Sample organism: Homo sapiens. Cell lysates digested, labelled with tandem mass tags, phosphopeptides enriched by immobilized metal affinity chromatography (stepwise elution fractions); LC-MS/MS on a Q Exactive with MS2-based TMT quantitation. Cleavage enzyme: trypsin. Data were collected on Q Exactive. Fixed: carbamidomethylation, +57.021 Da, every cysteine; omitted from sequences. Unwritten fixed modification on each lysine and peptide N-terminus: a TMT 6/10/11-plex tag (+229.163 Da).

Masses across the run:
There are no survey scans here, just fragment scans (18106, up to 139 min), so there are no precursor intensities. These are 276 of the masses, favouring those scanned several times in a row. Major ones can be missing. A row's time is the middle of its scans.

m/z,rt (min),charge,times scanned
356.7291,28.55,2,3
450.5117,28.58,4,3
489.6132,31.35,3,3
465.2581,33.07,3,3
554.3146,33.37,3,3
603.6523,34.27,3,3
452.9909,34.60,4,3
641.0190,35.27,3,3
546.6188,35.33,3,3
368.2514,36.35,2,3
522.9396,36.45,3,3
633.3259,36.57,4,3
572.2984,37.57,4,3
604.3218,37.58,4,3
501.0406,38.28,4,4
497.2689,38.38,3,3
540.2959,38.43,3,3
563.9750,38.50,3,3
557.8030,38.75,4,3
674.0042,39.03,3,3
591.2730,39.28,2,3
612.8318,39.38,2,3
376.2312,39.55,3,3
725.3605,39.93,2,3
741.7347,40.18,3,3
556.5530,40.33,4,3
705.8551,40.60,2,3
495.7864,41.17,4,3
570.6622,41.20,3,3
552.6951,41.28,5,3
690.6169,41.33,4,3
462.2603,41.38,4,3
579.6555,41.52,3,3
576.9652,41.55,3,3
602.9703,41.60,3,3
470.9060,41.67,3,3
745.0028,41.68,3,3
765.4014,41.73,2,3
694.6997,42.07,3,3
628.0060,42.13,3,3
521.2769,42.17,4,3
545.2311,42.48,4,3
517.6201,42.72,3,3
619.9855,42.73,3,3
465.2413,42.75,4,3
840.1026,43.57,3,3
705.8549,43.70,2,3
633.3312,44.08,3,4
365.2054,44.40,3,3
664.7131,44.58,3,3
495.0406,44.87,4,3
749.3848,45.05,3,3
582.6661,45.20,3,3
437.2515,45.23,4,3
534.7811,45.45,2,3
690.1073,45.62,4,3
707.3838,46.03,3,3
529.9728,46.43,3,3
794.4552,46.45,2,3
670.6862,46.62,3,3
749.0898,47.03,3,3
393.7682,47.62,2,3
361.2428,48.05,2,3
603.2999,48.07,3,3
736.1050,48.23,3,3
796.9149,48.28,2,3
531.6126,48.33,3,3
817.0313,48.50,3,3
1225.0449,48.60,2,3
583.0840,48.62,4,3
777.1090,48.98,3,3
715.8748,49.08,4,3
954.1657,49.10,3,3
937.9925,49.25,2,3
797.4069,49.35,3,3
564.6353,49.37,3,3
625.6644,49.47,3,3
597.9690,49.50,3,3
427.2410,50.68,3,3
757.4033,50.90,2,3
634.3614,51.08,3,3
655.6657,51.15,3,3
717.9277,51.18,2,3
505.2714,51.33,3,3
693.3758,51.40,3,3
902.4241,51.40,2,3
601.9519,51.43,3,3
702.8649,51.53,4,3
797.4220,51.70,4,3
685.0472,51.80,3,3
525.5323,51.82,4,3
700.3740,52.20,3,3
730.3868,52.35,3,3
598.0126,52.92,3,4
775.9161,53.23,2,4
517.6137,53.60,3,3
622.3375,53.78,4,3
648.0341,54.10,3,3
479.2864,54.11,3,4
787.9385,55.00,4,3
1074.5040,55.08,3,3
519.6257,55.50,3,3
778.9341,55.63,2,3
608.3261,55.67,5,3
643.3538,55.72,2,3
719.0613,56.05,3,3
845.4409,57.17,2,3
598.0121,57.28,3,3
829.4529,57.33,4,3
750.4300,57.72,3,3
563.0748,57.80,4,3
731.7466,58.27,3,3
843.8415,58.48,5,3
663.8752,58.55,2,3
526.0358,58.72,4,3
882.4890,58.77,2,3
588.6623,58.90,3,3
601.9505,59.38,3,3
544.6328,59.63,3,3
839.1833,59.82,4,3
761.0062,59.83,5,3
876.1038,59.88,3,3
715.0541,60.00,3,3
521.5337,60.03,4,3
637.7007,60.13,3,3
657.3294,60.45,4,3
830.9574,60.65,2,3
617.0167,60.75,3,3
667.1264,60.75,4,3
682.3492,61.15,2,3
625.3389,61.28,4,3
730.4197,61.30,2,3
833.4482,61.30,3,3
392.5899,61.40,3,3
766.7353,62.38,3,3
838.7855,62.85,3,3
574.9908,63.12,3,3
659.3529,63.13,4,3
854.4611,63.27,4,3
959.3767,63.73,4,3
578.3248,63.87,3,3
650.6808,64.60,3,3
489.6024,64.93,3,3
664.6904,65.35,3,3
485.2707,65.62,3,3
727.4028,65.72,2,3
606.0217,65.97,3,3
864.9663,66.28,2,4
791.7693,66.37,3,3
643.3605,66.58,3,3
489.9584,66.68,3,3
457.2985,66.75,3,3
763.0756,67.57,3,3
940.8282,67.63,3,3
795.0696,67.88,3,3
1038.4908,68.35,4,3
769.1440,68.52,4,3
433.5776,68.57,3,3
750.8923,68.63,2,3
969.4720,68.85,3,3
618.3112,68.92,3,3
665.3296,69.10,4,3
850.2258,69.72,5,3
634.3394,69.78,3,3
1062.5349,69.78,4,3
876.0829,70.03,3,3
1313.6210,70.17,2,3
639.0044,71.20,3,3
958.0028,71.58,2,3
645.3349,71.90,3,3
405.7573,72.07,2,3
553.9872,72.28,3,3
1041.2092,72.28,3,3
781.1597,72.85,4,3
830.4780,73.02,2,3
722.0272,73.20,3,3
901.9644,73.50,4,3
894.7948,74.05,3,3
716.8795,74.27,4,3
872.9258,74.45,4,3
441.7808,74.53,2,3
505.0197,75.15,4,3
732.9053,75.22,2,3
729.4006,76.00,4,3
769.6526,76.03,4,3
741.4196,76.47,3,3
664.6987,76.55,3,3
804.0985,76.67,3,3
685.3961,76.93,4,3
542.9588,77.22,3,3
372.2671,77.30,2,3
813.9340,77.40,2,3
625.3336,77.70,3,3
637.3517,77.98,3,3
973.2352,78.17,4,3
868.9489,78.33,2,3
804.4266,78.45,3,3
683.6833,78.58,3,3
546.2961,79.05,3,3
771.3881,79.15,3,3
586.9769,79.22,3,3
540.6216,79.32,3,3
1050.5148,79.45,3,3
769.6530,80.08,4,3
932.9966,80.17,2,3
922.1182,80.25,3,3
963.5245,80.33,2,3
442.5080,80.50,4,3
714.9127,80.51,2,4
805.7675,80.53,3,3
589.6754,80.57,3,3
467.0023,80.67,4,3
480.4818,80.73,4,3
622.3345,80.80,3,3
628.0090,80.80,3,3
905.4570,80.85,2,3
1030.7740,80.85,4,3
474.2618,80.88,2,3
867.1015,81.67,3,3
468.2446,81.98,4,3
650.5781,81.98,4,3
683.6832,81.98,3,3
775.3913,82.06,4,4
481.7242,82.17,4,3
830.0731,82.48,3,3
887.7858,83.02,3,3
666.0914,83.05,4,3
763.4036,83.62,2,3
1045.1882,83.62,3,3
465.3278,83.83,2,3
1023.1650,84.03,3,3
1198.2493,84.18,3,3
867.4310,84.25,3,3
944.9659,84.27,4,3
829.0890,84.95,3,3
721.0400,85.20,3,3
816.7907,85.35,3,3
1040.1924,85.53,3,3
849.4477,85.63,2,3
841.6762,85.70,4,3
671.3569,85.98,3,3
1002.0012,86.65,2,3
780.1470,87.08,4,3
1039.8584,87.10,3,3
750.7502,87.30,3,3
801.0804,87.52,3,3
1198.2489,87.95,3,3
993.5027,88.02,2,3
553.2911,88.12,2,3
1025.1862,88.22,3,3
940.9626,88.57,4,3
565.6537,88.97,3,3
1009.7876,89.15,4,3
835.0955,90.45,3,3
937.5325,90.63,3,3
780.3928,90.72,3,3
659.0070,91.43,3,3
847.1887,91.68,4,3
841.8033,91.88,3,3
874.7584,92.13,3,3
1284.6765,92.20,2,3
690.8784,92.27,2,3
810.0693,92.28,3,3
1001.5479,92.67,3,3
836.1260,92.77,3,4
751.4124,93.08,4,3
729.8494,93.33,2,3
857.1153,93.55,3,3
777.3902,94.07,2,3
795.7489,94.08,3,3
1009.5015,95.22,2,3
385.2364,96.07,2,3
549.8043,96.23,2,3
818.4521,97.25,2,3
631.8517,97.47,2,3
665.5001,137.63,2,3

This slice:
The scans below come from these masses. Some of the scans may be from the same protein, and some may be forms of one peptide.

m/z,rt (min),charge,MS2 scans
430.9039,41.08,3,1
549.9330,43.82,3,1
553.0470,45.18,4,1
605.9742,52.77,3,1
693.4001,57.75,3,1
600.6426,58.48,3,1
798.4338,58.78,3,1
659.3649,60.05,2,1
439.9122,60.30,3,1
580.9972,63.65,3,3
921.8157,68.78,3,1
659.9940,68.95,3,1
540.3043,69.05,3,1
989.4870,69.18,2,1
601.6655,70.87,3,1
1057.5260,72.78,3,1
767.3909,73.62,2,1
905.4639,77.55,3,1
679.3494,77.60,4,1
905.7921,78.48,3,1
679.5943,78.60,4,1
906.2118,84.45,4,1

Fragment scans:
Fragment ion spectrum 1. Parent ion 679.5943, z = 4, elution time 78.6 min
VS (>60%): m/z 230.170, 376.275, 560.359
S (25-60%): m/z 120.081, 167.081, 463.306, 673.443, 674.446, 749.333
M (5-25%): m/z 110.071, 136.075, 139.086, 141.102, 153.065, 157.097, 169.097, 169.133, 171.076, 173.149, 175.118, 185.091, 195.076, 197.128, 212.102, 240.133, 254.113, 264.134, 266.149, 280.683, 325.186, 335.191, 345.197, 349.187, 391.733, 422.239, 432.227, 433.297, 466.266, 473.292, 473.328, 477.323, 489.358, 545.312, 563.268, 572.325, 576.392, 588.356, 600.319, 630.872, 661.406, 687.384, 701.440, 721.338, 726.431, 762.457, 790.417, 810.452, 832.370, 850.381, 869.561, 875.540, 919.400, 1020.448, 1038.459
Matches:
* DSMN[Deamidated]AT[Phospho]STPAALSPSVLTTPSK, very likely
Source protein: Protein HIRA (HIRA, P54198)
Peaks accounted for: whole tag at 230.170, int. PAA at 240.133, y3^2 at 280.683, b1 at 345.197, y1 at 376.275, b2 at 432.227, y2 at 463.306, y3 at 560.359, b3 at 563.268, y4 at 661.406, a5 at 721.338, b5 at 749.333, y5 at 762.457, b6-H3PO4 at 832.370, y6 at 875.540, b7-H3PO4 at 919.400, b8-H3PO4 at 1020.448

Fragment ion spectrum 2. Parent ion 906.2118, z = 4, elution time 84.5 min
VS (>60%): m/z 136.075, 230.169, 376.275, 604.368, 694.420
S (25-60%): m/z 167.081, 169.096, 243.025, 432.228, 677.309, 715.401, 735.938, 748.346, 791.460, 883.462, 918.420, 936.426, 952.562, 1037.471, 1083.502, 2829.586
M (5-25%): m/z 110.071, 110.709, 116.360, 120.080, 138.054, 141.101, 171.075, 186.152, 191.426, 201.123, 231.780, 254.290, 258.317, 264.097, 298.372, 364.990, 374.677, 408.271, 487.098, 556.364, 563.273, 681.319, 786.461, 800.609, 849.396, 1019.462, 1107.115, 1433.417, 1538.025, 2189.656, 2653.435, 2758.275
Relative to scan 1, this peptide measures about 906.47 Da heavier. Shared peaks include scan 1's b2, b3 and y1.
Matches:
* DSMNATSTPAALS[Phospho]PSVLTT[Phospho]PSKIEPMK, likely
* DSMNATSTPAALSPS[Phospho]VLTT[Phospho]PSKIEPMK, long shot
The fragments leave the site open.
Source protein: Protein HIRA (HIRA, P54198)
Peaks accounted for (top candidate): int. PA-CO at 141.101, int. PA at 169.096, whole tag at 230.169, y1 at 376.275, b2 at 432.228, b3 at 563.273, y3 at 604.368, b4 at 677.309, y8^2 at 694.420, y4-H2O at 715.401, y9-H3PO4^2 at 735.938, b5 at 748.346, y10-H3PO4^2 at 786.461, b6 at 849.396, b7-H2O at 918.420, b7 at 936.426, b8-H2O at 1019.462, b8 at 1037.471

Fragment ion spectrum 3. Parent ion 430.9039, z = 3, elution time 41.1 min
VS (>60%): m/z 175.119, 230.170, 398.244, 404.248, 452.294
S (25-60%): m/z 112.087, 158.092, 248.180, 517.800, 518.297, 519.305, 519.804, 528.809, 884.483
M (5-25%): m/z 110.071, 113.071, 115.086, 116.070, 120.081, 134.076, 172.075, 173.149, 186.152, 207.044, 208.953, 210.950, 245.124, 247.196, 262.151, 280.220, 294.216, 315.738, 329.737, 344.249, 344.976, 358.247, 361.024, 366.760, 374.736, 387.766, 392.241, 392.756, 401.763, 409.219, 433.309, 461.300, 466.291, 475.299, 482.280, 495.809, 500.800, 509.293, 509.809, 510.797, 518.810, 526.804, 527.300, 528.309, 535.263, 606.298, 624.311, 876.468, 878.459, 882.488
Matches:
* KAGS[Phospho]FSR, near certain
Source protein: Phospholipid transfer protein C2CD2L (C2CD2L, O14523)
Peaks accounted for: Imm-R-NH3 at 112.087, Imm-F at 120.081, y1-NH3 at 158.092, y1 at 175.119, whole tag at 230.170, y2-NH3 at 245.124, y2 at 262.151, b1^2 at 294.216, b2^2 at 329.737, b3^2 at 358.247, b4-H3PO4^2 at 392.756, prec-H3PO4^3 at 398.244, y3 at 409.219, b5-H3PO4^2 at 466.291, b6-H3PO4^2 at 509.809, y5-H3PO4 at 535.263, y6-H3PO4 at 606.298, b4 at 882.488

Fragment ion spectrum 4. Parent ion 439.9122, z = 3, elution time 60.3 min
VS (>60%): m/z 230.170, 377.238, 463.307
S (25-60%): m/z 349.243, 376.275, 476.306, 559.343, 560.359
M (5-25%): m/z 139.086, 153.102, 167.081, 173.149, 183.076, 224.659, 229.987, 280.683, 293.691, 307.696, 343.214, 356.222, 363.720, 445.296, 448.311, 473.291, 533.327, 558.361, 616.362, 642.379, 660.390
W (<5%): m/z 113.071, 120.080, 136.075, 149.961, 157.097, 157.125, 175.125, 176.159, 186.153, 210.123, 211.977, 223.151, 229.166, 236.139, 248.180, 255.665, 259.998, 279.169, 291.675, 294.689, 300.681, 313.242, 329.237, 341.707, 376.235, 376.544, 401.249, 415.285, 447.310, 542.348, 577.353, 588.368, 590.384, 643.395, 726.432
Matches:
* FVTT[Phospho]PSK, near certain
Source protein: ETS domain-containing protein Elk-4 (ELK4, P28324)
Peaks accounted for: Imm-F at 120.080, y2-H2O^2 at 223.151, whole tag at 230.170, y3^2 at 280.683, a1 at 349.243, y1 at 376.275, b1 at 377.238, y2-H2O at 445.296, a2 at 448.311, y2 at 463.307, b2 at 476.306, y3-H2O at 542.348, b3-H2O at 559.343, y3 at 560.359, b3 at 577.353, y4-H3PO4 at 643.395, b4-H3PO4 at 660.390

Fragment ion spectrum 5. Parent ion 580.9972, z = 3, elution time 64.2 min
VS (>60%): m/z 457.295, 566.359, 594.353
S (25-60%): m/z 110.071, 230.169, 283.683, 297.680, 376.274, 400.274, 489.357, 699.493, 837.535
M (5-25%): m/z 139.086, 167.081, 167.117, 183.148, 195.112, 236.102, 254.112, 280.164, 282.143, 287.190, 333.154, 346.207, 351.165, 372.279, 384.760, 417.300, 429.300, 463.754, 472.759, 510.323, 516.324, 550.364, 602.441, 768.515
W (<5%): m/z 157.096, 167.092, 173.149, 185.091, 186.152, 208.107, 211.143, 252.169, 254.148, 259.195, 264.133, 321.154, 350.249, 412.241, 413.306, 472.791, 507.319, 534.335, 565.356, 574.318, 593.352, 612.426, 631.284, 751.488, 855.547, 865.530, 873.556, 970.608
Matches:
* GLGHPPSS[Phospho]PLLK, near certain
Source protein: Protein Wiz (WIZ, O95785)
Peaks accounted for: Imm-H at 110.071, int. PS-CO at 157.096, int. PS-H2O at 167.081, int. PP-CO at 167.117, int. PL-CO at 183.148, int. PS at 185.091, int. PP at 195.112, int. PL at 211.143, whole tag at 230.169, a1 at 259.195, int. PPS-H2O at 264.133, int. PPS at 282.143, b1 at 287.190, b4^2 at 297.680, b5^2 at 346.207, y4^2 at 350.249, a2 at 372.279, y1 at 376.274, y5-H3PO4^2 at 384.760, b2 at 400.274, a3 at 429.300, b3 at 457.295, b8-H3PO4^2 at 472.759, y2 at 489.357, a4 at 566.359, y8^2 at 574.318, b4 at 594.353, y3 at 602.441, y4 at 699.493, y5-H3PO4 at 768.515, y6-H3PO4 at 855.547

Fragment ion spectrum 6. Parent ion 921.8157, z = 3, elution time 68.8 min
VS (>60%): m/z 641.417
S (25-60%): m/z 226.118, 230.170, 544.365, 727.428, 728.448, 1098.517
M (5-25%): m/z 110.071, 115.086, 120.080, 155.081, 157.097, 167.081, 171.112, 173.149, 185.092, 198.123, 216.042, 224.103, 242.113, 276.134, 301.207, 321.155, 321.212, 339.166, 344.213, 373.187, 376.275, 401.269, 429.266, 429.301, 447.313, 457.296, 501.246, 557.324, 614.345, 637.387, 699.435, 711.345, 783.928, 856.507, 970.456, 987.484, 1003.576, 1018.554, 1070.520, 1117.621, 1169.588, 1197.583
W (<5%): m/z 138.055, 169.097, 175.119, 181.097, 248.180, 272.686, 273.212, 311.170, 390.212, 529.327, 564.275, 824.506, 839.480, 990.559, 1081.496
Matches:
* AQQGLY[Phospho]QVPGPSPQFQSPPAK, near certain
Source protein: Breast cancer anti-estrogen resistance protein 1 (BCAR1, P56945)
Peaks accounted for: Imm-F at 120.080, int. PG at 155.081, int. PS-CO at 157.097, int. PS-H2O at 167.081, int. PA at 169.097, int. GL at 171.112, int. PS at 185.092, int. PQ-CO at 198.123, Imm-Y(ph) at 216.042, int. GPS-H2O at 224.103, int. PQ at 226.118, whole tag at 230.170, int. GPS at 242.113, y3^2 at 272.686, a1 at 273.212, int. QF at 276.134, b1 at 301.207, y4^2 at 321.212, int. PGPS at 339.166, int. PQF at 373.187, y1 at 376.275, a2 at 401.269, b2 at 429.266, y2-H2O at 429.301, y2 at 447.313, int. PQFQ at 501.246, a3 at 529.327, y3 at 544.365, b3 at 557.324, int. PGPSPQ at 564.275, b4 at 614.345, y4 at 641.417, a5 at 699.435, b5 at 727.428, y5 at 728.448, y13^2 at 783.928, y6-NH3 at 839.480, y6 at 856.507, b6 at 970.456, y7 at 1003.576, a7 at 1070.520, b7-NH3 at 1081.496, b7 at 1098.517, a8 at 1169.588, b8 at 1197.583

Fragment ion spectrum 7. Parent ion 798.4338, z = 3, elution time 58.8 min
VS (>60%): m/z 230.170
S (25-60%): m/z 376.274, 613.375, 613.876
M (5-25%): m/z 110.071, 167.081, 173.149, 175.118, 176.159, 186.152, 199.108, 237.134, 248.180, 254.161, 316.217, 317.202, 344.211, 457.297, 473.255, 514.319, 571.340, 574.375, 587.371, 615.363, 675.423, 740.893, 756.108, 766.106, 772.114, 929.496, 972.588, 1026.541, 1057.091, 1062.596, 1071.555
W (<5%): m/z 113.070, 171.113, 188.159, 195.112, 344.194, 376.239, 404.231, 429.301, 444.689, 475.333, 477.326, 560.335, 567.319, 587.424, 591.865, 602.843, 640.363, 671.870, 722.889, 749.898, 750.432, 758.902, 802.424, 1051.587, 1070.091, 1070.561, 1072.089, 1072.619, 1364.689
Matches:
* NLGTPTSST[Phospho]PRPSITPTK, toss-up
* NLGTPTS[Phospho]STPRPSITPTK, long shot
* NLGTPT[Phospho]SSTPRPSITPTK, long shot
* NLGTPTSS[Phospho]TPRPSITPTK, long shot
The fragments leave the site open.
Source protein: Phospholipid transfer protein C2CD2L (C2CD2L, O14523)
Peaks accounted for (top candidate): whole tag at 230.170, a1 at 316.217, b1 at 344.211, y1 at 376.274, a2 at 429.301, b2 at 457.297, y2 at 477.326, b3 at 514.319, y3 at 574.375, a4 at 587.371, y9^2 at 613.375, y9^2 isotope at 613.876, b4 at 615.363, y4 at 675.423, y7 at 972.588, b9-H3PO4 at 1070.561, b9-H3PO4 isotope at 1071.555

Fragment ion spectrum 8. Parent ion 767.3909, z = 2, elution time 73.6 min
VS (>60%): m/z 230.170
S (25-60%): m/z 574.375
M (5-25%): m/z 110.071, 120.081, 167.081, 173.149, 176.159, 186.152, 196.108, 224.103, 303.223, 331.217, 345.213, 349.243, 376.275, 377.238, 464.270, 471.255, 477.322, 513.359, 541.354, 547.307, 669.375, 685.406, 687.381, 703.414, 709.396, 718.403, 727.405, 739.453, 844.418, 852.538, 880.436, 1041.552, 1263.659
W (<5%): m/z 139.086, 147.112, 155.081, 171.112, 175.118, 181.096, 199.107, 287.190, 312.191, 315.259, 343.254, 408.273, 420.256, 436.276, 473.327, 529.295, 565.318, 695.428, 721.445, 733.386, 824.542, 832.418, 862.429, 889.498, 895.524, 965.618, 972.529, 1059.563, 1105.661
Matches:
* FST[Phospho]WEPTK, near certain
Source protein: Ubiquitin carboxyl-terminal hydrolase 22 (USP22, Q9UPT9)
Peaks accounted for: Imm-F at 120.081, whole tag at 230.170, a1 at 349.243, y1 at 376.275, b1 at 377.238, a2 at 436.276, b2 at 464.270, y2 at 477.322, b3-H3PO4 at 547.307, y3 at 574.375, y4-H2O at 685.406, y4 at 703.414, prec-H3PO4^2 at 718.403, b4-H3PO4 at 733.386, b5-H3PO4 at 862.429, y5 at 889.498, y6-H3PO4 at 972.529, y7-H3PO4 at 1059.563

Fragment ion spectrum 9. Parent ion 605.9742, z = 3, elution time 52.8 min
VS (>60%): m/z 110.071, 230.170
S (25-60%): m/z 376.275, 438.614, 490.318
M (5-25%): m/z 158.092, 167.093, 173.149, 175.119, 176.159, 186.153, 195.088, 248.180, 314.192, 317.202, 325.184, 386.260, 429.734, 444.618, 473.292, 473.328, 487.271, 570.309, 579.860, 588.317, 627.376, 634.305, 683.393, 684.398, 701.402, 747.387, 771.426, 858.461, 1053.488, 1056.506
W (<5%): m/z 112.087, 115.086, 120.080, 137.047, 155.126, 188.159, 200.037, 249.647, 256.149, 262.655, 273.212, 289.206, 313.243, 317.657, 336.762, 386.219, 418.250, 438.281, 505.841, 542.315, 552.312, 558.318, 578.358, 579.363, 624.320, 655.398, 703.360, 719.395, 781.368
Matches:
* STS[Phospho]M[Oxidation]LISSGHNK, near certain
Source protein: DmX-like protein 1 (DMXL1, Q9Y485)
Peaks accounted for: Imm-H at 110.071, int. GH-CO at 167.093, int. GH at 195.088, whole tag at 230.170, a1 at 289.206, y3^2 at 314.192, b1 at 317.202, y1 at 376.275, y5^2 at 386.219, b2 at 418.250, y6^2 at 429.734, y2-NH3 at 473.292, b3-H3PO4 at 487.271, y2 at 490.318, y3 at 627.376, b4-H3PO4 at 634.305, y4 at 684.398, b5-H3PO4 at 747.387, y5 at 771.426, b5-CH4SO at 781.368, y6 at 858.461

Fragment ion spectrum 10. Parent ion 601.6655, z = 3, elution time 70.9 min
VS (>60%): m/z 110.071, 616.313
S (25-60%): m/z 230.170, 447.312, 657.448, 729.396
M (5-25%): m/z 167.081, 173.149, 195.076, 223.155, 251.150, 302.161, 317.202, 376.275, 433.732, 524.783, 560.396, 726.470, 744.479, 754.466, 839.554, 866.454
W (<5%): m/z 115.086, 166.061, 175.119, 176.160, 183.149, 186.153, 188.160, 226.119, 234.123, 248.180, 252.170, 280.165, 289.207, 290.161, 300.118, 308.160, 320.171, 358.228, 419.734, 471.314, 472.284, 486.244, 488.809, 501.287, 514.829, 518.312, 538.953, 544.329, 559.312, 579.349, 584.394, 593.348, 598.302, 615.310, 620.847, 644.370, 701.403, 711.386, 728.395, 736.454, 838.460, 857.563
Matches:
* SPSDLHIS[Phospho]PLAK, near certain
Source protein: Protein Wiz (WIZ, O95785)
Peaks accounted for: Imm-H at 110.071, int. LH-CO at 223.155, whole tag at 230.170, int. LH at 251.150, a1 at 289.207, int. PSD at 300.118, b1 at 317.202, y1 at 376.275, b6^2 at 433.732, y2 at 447.312, y7-H3PO4^2 at 488.809, b3 at 501.287, b8-H3PO4^2 at 524.783, y3 at 560.396, b4-H2O at 598.302, b4 at 616.313, y4 at 657.448, a5 at 701.403, b5-H2O at 711.386, y5-H3PO4 at 726.470, b5 at 729.396, a6 at 838.460, y6-H3PO4 at 839.554, b6 at 866.454

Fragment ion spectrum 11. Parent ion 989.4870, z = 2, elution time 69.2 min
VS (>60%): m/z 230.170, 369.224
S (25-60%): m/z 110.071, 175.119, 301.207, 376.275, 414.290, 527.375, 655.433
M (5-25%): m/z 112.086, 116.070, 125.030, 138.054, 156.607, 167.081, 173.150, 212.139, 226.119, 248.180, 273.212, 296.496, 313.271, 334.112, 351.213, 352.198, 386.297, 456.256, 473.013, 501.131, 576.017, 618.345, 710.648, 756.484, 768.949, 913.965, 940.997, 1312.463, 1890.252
Matches:
* ALIQTCLNS[Phospho]PDSPPR, very likely
* ALIQTCLNSPDS[Phospho]PPR, long shot
The fragments leave the site open.
Source protein: Serum response factor (SRF, P11831)
Peaks accounted for (top candidate): Imm-R-NH3 at 112.086, y1 at 175.119, whole tag at 230.170, a1 at 273.212, b1 at 301.207, y3-H2O at 351.213, y3-NH3 at 352.198, y3 at 369.224, a2 at 386.297, b2 at 414.290, y4 at 456.256, b3 at 527.375, b4 at 655.433, b5 at 756.484

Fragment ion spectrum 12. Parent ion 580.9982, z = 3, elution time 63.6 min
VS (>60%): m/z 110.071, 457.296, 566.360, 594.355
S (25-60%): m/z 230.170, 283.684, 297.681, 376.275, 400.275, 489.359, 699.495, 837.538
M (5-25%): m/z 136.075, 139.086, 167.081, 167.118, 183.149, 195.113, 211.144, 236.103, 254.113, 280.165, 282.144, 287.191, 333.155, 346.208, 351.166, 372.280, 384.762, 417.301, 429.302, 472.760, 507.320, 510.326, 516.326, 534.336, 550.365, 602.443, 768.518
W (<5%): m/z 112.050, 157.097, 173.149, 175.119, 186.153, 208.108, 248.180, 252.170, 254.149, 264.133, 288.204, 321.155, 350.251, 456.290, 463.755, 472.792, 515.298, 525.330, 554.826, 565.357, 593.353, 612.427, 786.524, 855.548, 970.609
The same precursor as scan 5. Shared peaks include that scan's b4, b4^2, b5^2, y1, y2, y3, y4 and y4^2.
Matches:
* GLGHPPSS[Phospho]PLLK, very likely
* GLGHPPS[Phospho]SPLLK, long shot
The fragments leave the site open.
Source protein: Protein Wiz (WIZ, O95785)
Peaks accounted for (top candidate): Imm-H at 110.071, int. PP-CO at 167.118, int. PL-CO at 183.149, int. PP at 195.113, int. PL at 211.144, whole tag at 230.170, int. PPS-H2O at 264.133, int. PPS at 282.144, b1 at 287.191, b4^2 at 297.681, b5^2 at 346.208, y4^2 at 350.251, a2 at 372.280, y1 at 376.275, y5-H3PO4^2 at 384.762, b2 at 400.275, a3 at 429.302, b3 at 457.296, b8-H3PO4^2 at 472.760, y2 at 489.359, y8-H3PO4^2 at 525.330, a4 at 566.360, b4 at 594.355, y3 at 602.443, y4 at 699.495, y5-H3PO4 at 768.518, y6-H3PO4 at 855.548

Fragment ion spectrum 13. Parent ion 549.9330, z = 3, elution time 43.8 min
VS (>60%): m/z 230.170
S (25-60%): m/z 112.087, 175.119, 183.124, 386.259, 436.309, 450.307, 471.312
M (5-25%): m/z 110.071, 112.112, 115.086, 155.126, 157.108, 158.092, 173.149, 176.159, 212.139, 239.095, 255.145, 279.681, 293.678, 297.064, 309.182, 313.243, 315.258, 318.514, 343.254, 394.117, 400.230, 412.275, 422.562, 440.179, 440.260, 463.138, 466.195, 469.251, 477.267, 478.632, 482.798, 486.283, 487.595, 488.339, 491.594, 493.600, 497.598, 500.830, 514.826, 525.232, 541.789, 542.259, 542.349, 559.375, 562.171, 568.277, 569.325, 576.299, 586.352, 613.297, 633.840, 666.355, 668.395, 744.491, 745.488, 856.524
Matches: unknown

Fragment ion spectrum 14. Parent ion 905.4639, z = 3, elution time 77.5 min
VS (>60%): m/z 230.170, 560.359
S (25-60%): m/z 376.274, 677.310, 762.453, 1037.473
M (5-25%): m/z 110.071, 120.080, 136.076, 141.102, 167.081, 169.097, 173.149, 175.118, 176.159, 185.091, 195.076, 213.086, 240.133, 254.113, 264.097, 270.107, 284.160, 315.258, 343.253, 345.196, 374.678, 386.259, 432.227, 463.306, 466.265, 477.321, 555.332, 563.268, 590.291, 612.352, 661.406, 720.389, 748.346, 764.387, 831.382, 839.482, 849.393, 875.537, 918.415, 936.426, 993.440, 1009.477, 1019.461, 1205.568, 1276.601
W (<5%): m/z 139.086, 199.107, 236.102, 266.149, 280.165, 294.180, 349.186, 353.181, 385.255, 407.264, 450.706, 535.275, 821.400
Against scan 1, the neutral mass is about 0.98 Da lighter. Shared peaks include that scan's b2, b3, y1, y2, y3, y4, y5 and y6. Shifted by that mass: that scan's b5 to 748.346.
Matches:
* DSMNATSTPAALS[Phospho]PSVLTTPSK, likely
* DSMNATSTPAALSPS[Phospho]VLTTPSK, long shot
The fragments leave the site open.
Source protein: Protein HIRA (HIRA, P54198)
Peaks accounted for (top candidate): int. PA-CO at 141.102, int. PS-H2O at 167.081, int. PA at 169.097, int. PS at 185.091, int. TP at 199.107, whole tag at 230.170, int. PAA at 240.133, int. PSV-H2O at 266.149, int. PSV at 284.160, b1 at 345.196, y1 at 376.274, b2 at 432.227, y2 at 463.306, a3 at 535.275, y3 at 560.359, b3 at 563.268, y4 at 661.406, b4 at 677.310, b5 at 748.346, y5 at 762.453, a6 at 821.400, b6-H2O at 831.382, b6 at 849.393, y6 at 875.537, b7-H2O at 918.415, b7 at 936.426, a8 at 1009.477, b8-H2O at 1019.461, b8 at 1037.473, b10 at 1205.568, b11 at 1276.601

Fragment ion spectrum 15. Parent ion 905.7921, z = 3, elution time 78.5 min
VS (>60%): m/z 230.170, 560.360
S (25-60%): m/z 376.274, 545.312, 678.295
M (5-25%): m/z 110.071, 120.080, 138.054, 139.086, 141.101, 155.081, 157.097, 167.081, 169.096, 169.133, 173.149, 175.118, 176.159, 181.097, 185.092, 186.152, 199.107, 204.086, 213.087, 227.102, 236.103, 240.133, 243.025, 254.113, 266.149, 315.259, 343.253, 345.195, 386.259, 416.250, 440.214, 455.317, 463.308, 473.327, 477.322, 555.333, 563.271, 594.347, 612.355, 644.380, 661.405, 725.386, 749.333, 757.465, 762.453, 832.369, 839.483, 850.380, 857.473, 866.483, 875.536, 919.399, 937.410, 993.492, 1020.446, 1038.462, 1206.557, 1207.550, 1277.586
The same neutral mass as scan 1, at another charge and at about the same time. Shared peaks include scan 1's b3, b5, y1, y2, y3, y4, y5 and y6.
Matches:
* DSMN[Deamidated]AT[Phospho]STPAALSPSVLTTPSK, very likely
Source protein: Protein HIRA (HIRA, P54198)
Peaks accounted for: whole tag at 230.170, int. PAA at 240.133, b1 at 345.195, y1 at 376.274, y2 at 463.308, y3 at 560.360, b3 at 563.271, y4-NH3 at 644.380, y4 at 661.405, b4 at 678.295, b5 at 749.333, y5 at 762.453, b6-H3PO4 at 832.369, y6 at 875.536, b7-H3PO4 at 919.399, b8-H3PO4 at 1020.446

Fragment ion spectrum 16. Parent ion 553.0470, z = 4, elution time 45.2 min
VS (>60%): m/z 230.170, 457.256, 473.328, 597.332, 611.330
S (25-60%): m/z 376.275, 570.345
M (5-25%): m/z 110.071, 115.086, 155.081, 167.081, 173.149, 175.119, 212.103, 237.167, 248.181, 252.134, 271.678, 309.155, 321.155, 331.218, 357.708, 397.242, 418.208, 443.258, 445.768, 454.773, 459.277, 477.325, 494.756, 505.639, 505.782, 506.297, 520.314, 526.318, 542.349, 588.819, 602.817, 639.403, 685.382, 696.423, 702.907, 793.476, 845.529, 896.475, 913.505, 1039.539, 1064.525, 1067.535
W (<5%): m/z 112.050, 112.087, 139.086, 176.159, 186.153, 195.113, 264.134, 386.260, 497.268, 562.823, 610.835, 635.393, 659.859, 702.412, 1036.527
Matches:
* TQSRPGGPPNPPGPS[Phospho]PK, very likely
Source protein: Protein Wiz (WIZ, O95785)
Peaks accounted for: Imm-R-NH3 at 112.087, int. PG at 155.081, int. PP at 195.113, int. PN at 212.103, whole tag at 230.170, y2^2 at 237.167, int. GPP at 252.134, y3-H3PO4^2 at 271.678, int. PPN at 309.155, b1 at 331.218, y1 at 376.275, y6-H3PO4^2 at 397.242, y7-H3PO4^2 at 445.768, b7^2 at 457.256, b2 at 459.277, y2 at 473.328, y7^2 at 494.756, b8-NH3^2 at 497.268, b8^2 at 505.782, y3-H3PO4 at 542.349, b10-NH3^2 at 602.817, b10^2 at 611.330, y4-H3PO4 at 639.403, b11^2 at 659.859, b4-NH3 at 685.382, y5-H3PO4 at 696.423, b4 at 702.412, y6-H3PO4 at 793.476, b7-NH3 at 896.475, b7 at 913.505

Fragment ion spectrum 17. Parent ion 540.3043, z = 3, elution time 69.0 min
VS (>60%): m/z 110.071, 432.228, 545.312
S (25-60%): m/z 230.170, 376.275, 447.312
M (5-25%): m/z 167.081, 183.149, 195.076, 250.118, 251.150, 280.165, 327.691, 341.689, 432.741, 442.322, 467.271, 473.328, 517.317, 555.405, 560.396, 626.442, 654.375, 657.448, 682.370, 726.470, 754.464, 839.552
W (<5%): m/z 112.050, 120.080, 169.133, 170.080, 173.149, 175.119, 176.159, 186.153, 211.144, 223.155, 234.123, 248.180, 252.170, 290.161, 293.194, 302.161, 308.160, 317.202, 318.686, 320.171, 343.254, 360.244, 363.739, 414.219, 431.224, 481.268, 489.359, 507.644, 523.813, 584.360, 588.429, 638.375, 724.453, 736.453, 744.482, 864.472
Against scan 10, this peptide measures about 184.08 Da lighter. Recurring here: scan 10's b1, y1, y2, y3 and y4. Shifted by that mass, divided by the ion's charge: that scan's b4 to 432.228 (b2 here), b5 to 545.312 (b3 here), b6 to 682.370 (b4 here), b6^2 to 341.689 (b4^2 here).
Matches:
* SDLHIS[Phospho]PLAK, near certain
Source protein: Protein Wiz (WIZ, O95785)
Peaks accounted for: Imm-H at 110.071, int. PL-CO at 183.149, int. PL at 211.144, int. LH-CO at 223.155, whole tag at 230.170, int. LH at 251.150, b1 at 317.202, b4^2 at 341.689, y5-H3PO4^2 at 363.739, y1 at 376.275, b2-H2O at 414.219, b2 at 432.228, b6-H3PO4^2 at 432.741, y2 at 447.312, b7-H3PO4^2 at 481.268, prec-H3PO4^3 at 507.644, a3 at 517.317, b3 at 545.312, y3 at 560.396, a4 at 654.375, y4 at 657.448, b4 at 682.370, y5-H3PO4 at 726.470, y6-H3PO4 at 839.552, b6-H3PO4 at 864.472

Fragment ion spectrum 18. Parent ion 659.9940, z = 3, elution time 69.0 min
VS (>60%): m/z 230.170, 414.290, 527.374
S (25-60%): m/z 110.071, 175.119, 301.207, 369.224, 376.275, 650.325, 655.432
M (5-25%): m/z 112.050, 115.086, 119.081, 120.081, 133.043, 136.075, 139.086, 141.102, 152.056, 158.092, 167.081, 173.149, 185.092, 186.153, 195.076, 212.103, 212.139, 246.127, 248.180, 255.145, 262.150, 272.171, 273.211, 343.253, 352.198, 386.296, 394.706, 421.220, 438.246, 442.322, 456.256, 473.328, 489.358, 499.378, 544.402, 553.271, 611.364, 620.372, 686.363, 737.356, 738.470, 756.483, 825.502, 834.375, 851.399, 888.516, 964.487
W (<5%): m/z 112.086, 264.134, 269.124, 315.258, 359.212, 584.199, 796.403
Same neutral mass as scan 11, at another charge and at about the same time. A modification may sit on another residue here, which would move the fragments between the two sites. Shared peaks include scan 11's b1, b2, b3, b4, b5, y1 and y3.
Matches:
* ALIQTCLNSPDS[Phospho]PPR, very likely
Source protein: Serum response factor (SRF, P11831)
Peaks accounted for: Imm-R-NH3 at 112.086, Imm-C(cam) at 133.043, y1-NH3 at 158.092, int. SP-H2O at 167.081, y1 at 175.119, int. SP at 185.092, whole tag at 230.170, y2-NH3 at 255.145, y2 at 272.171, a1 at 273.211, b1 at 301.207, y3-NH3 at 352.198, y3 at 369.224, a2 at 386.296, b2 at 414.290, y4-H3PO4 at 438.246, a3 at 499.378, b3 at 527.374, y5-H3PO4 at 553.271, y6-H3PO4 at 650.325, b4 at 655.432, y7-H3PO4 at 737.356, b5-H2O at 738.470, b5 at 756.483, y8-H3PO4 at 851.399, y9-H3PO4 at 964.487

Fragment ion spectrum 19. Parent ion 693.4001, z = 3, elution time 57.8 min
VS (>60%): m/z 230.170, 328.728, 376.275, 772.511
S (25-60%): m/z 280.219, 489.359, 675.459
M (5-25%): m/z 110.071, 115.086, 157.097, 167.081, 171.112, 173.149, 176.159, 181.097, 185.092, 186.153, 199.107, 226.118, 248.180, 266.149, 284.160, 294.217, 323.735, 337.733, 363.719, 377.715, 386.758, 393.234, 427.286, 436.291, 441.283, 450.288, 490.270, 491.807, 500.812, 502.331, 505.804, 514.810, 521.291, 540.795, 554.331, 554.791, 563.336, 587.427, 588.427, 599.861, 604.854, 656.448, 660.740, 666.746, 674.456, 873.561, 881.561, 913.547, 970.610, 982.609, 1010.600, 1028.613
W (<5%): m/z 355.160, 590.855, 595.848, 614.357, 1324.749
Matches:
* KS[Phospho]PQEPTPSVIK, near certain
Source protein: ETS domain-containing protein Elk-4 (ELK4, P28324)
Peaks accounted for: int. PS-CO at 157.097, int. PS-H2O at 167.081, int. PT-CO at 171.112, int. PT-H2O at 181.097, int. PS at 185.092, int. PT at 199.107, int. PQ at 226.118, whole tag at 230.170, int. PSV-H2O at 266.149, int. PSV at 284.160, b1^2 at 294.217, b2-H3PO4^2 at 328.728, int. PQE at 355.160, y1 at 376.275, b2^2 at 377.715, y5^2 at 386.758, b4-H3PO4^2 at 441.283, y2 at 489.359, b4^2 at 490.270, b5-H3PO4^2 at 505.804, b6-H3PO4^2 at 554.331, b5^2 at 554.791, b1 at 587.427, y3 at 588.427, b7-H3PO4^2 at 604.854, y9^2 at 614.357, b2-H3PO4 at 656.448, prec-H3PO4^3 at 660.740, y4 at 675.459, y5 at 772.511, y6 at 873.561, b4-H3PO4 at 881.561, y7 at 970.610, b5-H3PO4 at 1010.600

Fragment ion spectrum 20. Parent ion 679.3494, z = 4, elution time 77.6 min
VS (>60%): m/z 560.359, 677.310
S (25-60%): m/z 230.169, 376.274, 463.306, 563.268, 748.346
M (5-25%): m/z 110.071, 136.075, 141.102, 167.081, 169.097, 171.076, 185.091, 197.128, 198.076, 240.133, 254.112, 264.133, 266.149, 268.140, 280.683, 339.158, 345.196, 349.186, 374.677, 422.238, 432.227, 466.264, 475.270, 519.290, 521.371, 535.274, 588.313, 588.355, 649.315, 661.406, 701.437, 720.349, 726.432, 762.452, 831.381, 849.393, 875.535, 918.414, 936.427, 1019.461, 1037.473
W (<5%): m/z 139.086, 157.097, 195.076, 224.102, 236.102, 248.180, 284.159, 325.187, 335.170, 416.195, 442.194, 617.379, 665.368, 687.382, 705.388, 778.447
Relative to scan 1, this peptide measures about 0.98 Da lighter. Recurring here: that scan's b3, y1, y2, y3, y3^2, y4, y5 and y6. Moved by the same mass: scan 1's b5 to 748.346.
Matches:
* DSMNATSTPAALS[Phospho]PSVLTTPSK, likely
* DSMNATSTPAALSPS[Phospho]VLTTPSK, long shot
The fragments leave the site open.
Source protein: Protein HIRA (HIRA, P54198)
Peaks accounted for (top candidate): int. PA-CO at 141.102, int. PS-CO at 157.097, int. PS-H2O at 167.081, int. PA at 169.097, int. PS at 185.091, whole tag at 230.169, int. PAA at 240.133, int. PSV-H2O at 266.149, y3^2 at 280.683, int. PSV at 284.159, b1 at 345.196, y1 at 376.274, b2 at 432.227, y2 at 463.306, a3 at 535.274, y3 at 560.359, b3 at 563.268, a4 at 649.315, y4 at 661.406, b4 at 677.310, a5 at 720.349, b5 at 748.346, y5 at 762.452, b6-H2O at 831.381, b6 at 849.393, y6 at 875.535, b7-H2O at 918.414, b7 at 936.427, b8-H2O at 1019.461, b8 at 1037.473

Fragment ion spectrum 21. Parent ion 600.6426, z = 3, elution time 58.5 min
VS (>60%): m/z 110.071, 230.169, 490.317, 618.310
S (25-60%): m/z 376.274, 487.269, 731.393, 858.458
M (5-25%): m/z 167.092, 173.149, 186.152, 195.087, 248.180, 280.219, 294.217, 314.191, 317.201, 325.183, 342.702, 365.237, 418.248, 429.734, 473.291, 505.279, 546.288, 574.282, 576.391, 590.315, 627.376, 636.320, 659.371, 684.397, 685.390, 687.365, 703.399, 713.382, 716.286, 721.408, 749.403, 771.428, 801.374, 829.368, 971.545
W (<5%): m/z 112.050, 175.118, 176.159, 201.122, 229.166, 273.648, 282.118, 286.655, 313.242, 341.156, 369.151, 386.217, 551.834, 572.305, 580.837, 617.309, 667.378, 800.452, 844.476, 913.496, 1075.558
Compared with scan 9, this peptide measures about 15.99 Da lighter. Recurring here: that scan's y2, y3, y3^2, y4, y5, y5^2, y6 and y6^2.
Matches:
* STS[Phospho]MLISSGHNK, near certain
Source protein: DmX-like protein 1 (DMXL1, Q9Y485)
Peaks accounted for: Imm-H at 110.071, int. GH-CO at 167.092, int. GH at 195.087, int. IS at 201.122, whole tag at 230.169, int. SGH at 282.118, y3^2 at 314.191, b1 at 317.201, y4^2 at 342.702, int. SSGH at 369.151, y1 at 376.274, y5^2 at 386.217, b2 at 418.248, y6^2 at 429.734, y2-NH3 at 473.291, b3-H3PO4 at 487.269, y2 at 490.317, b4-H3PO4 at 618.310, y3 at 627.376, y4 at 684.397, b4 at 716.286, b5-H3PO4 at 731.393, y5 at 771.428, a5 at 801.374, b5 at 829.368, b6-H3PO4 at 844.476, y6 at 858.458, y7 at 971.545, b9-H3PO4 at 1075.558

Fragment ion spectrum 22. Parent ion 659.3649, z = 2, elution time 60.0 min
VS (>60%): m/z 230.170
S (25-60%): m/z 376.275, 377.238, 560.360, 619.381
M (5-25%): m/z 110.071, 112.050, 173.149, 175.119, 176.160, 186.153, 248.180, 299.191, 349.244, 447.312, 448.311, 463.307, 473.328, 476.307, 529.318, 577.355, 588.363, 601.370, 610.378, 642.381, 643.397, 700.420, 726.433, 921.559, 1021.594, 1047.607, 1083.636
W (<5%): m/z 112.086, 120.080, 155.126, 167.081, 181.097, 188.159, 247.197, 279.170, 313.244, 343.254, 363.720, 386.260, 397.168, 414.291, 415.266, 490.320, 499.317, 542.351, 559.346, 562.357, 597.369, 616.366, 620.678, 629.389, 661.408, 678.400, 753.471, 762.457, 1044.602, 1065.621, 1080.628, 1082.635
The same neutral mass as scan 4, in a different charge state and at about the same time. Shared peaks include scan 4's b1, b2, b3, y1, y2 and y3.
Matches:
* FVTT[Phospho]PSK, very likely
Source protein: ETS domain-containing protein Elk-4 (ELK4, P28324)
Peaks accounted for: Imm-F at 120.080, whole tag at 230.170, a1 at 349.244, y1 at 376.275, b1 at 377.238, a2 at 448.311, y2 at 463.307, b2 at 476.307, y3-H2O at 542.351, b3-H2O at 559.346, y3 at 560.360, b3 at 577.355, prec-H3PO4^2 at 610.378, y4-H3PO4 at 643.397

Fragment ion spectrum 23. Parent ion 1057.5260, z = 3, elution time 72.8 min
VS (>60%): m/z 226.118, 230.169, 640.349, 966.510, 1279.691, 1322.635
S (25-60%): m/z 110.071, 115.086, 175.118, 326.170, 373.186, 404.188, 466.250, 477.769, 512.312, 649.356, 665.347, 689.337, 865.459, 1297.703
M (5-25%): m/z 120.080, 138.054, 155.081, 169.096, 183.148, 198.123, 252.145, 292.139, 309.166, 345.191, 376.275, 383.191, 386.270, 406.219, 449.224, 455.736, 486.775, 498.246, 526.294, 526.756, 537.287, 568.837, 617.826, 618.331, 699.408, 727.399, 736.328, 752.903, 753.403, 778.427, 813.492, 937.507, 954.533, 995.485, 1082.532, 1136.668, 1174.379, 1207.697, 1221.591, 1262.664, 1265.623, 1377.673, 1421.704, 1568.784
Matches:
* RGS[Phospho]GSALGGPLDPQFVGPSDTSLGAAPGHR, very likely
* RGSGS[Phospho]ALGGPLDPQFVGPSDTSLGAAPGHR, long shot
The fragments leave the site open.
Source protein: FYVE, RhoGEF and PH domain-containing protein 1 (FGD1, P98174)
Peaks accounted for (top candidate): Imm-H at 110.071, Imm-F at 120.080, int. GP at 155.081, int. AP at 169.096, y1 at 175.118, int. PQ-CO at 198.123, int. PQ at 226.118, whole tag at 230.169, int. PGH at 292.139, int. PLD at 326.170, int. PQF at 373.186, int. GPLD at 383.191, b1 at 386.270, b6-H2O^2 at 404.188, y4-NH3 at 449.224, y4 at 466.250, b9-H3PO4^2 at 477.769, b8^2 at 498.246, b3-H3PO4 at 512.312, b10-H3PO4^2 at 526.294, b9^2 at 526.756, y5 at 537.287, b12-H3PO4^2 at 640.349, y7 at 665.347, b12^2 at 689.337, b6-H3PO4 at 727.399, b5-H2O at 736.328, b14-H3PO4^2 at 752.903, b14-H3PO4^2 isotope at 753.403, y8 at 778.427, y9 at 865.459, b9-H3PO4 at 954.533, y10 at 966.510, b8 at 995.485, y13 at 1265.623, b12-H3PO4 at 1279.691, y14 at 1322.635, b12 at 1377.673, y15 at 1421.704, y16 at 1568.784

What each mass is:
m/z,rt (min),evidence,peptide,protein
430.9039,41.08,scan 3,KAGS[Phospho]FSR,C2CD2L
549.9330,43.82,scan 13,not assigned,-
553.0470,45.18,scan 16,TQSRPGGPPNPPGPS[Phospho]PK,WIZ
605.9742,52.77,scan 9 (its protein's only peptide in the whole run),STS[Phospho]M[Oxidation]LISSGHNK,DMXL1 (rests on one peptide)
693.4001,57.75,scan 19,KS[Phospho]PQEPTPSVIK,ELK4
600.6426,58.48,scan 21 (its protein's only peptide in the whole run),STS[Phospho]MLISSGHNK,DMXL1 (rests on one peptide)
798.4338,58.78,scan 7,NLGTPTSST[Phospho]PRPSITPTK (site uncertain),C2CD2L
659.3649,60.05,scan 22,FVTT[Phospho]PSK,ELK4
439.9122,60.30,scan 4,FVTT[Phospho]PSK,ELK4
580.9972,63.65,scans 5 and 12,GLGHPPSS[Phospho]PLLK,WIZ
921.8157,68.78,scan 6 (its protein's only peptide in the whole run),AQQGLY[Phospho]QVPGPSPQFQSPPAK,BCAR1 (rests on one peptide)
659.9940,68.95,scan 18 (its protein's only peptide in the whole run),ALIQTCLNSPDS[Phospho]PPR,SRF (rests on one peptide)
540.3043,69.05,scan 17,SDLHIS[Phospho]PLAK,WIZ
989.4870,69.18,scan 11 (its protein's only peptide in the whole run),ALIQTCLNS[Phospho]PDSPPR (site uncertain),SRF (rests on one peptide)
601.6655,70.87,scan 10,SPSDLHIS[Phospho]PLAK,WIZ
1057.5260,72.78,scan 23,RGS[Phospho]GSALGGPLDPQFVGPSDTSLGAAPGHR (site uncertain),FGD1
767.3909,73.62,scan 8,FST[Phospho]WEPTK,USP22
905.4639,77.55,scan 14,DSMNATSTPAALS[Phospho]PSVLTTPSK (site uncertain),HIRA
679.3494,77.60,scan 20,DSMNATSTPAALS[Phospho]PSVLTTPSK (site uncertain),HIRA
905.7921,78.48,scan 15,DSMN[Deamidated]AT[Phospho]STPAALSPSVLTTPSK,HIRA
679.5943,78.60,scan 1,DSMN[Deamidated]AT[Phospho]STPAALSPSVLTTPSK,HIRA
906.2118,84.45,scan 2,DSMNATSTPAALS[Phospho]PSVLTT[Phospho]PSKIEPMK (site uncertain),HIRA

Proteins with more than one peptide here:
- Scans 1, 2, 14, 15 and 20: 2 peptides of Protein HIRA (HIRA, P54198). These scans cover residues 537-563 of its 1017 residues.
- Scans 3 and 7: 2 peptides of Phospholipid transfer protein C2CD2L (C2CD2L, O14523). These scans cover residues 414-431 and 678-684 of its 706 residues.
- Scans 4, 19 and 22: 2 peptides of ETS domain-containing protein Elk-4 (ELK4, P28324). These scans cover residues 179-197 of its 431 residues.
- Scans 5, 10, 12, 16 and 17: 4 peptides of Protein Wiz (WIZ, O95785). These scans cover residues 976-987, 1092-1108 and 1127-1138 of its 1651 residues.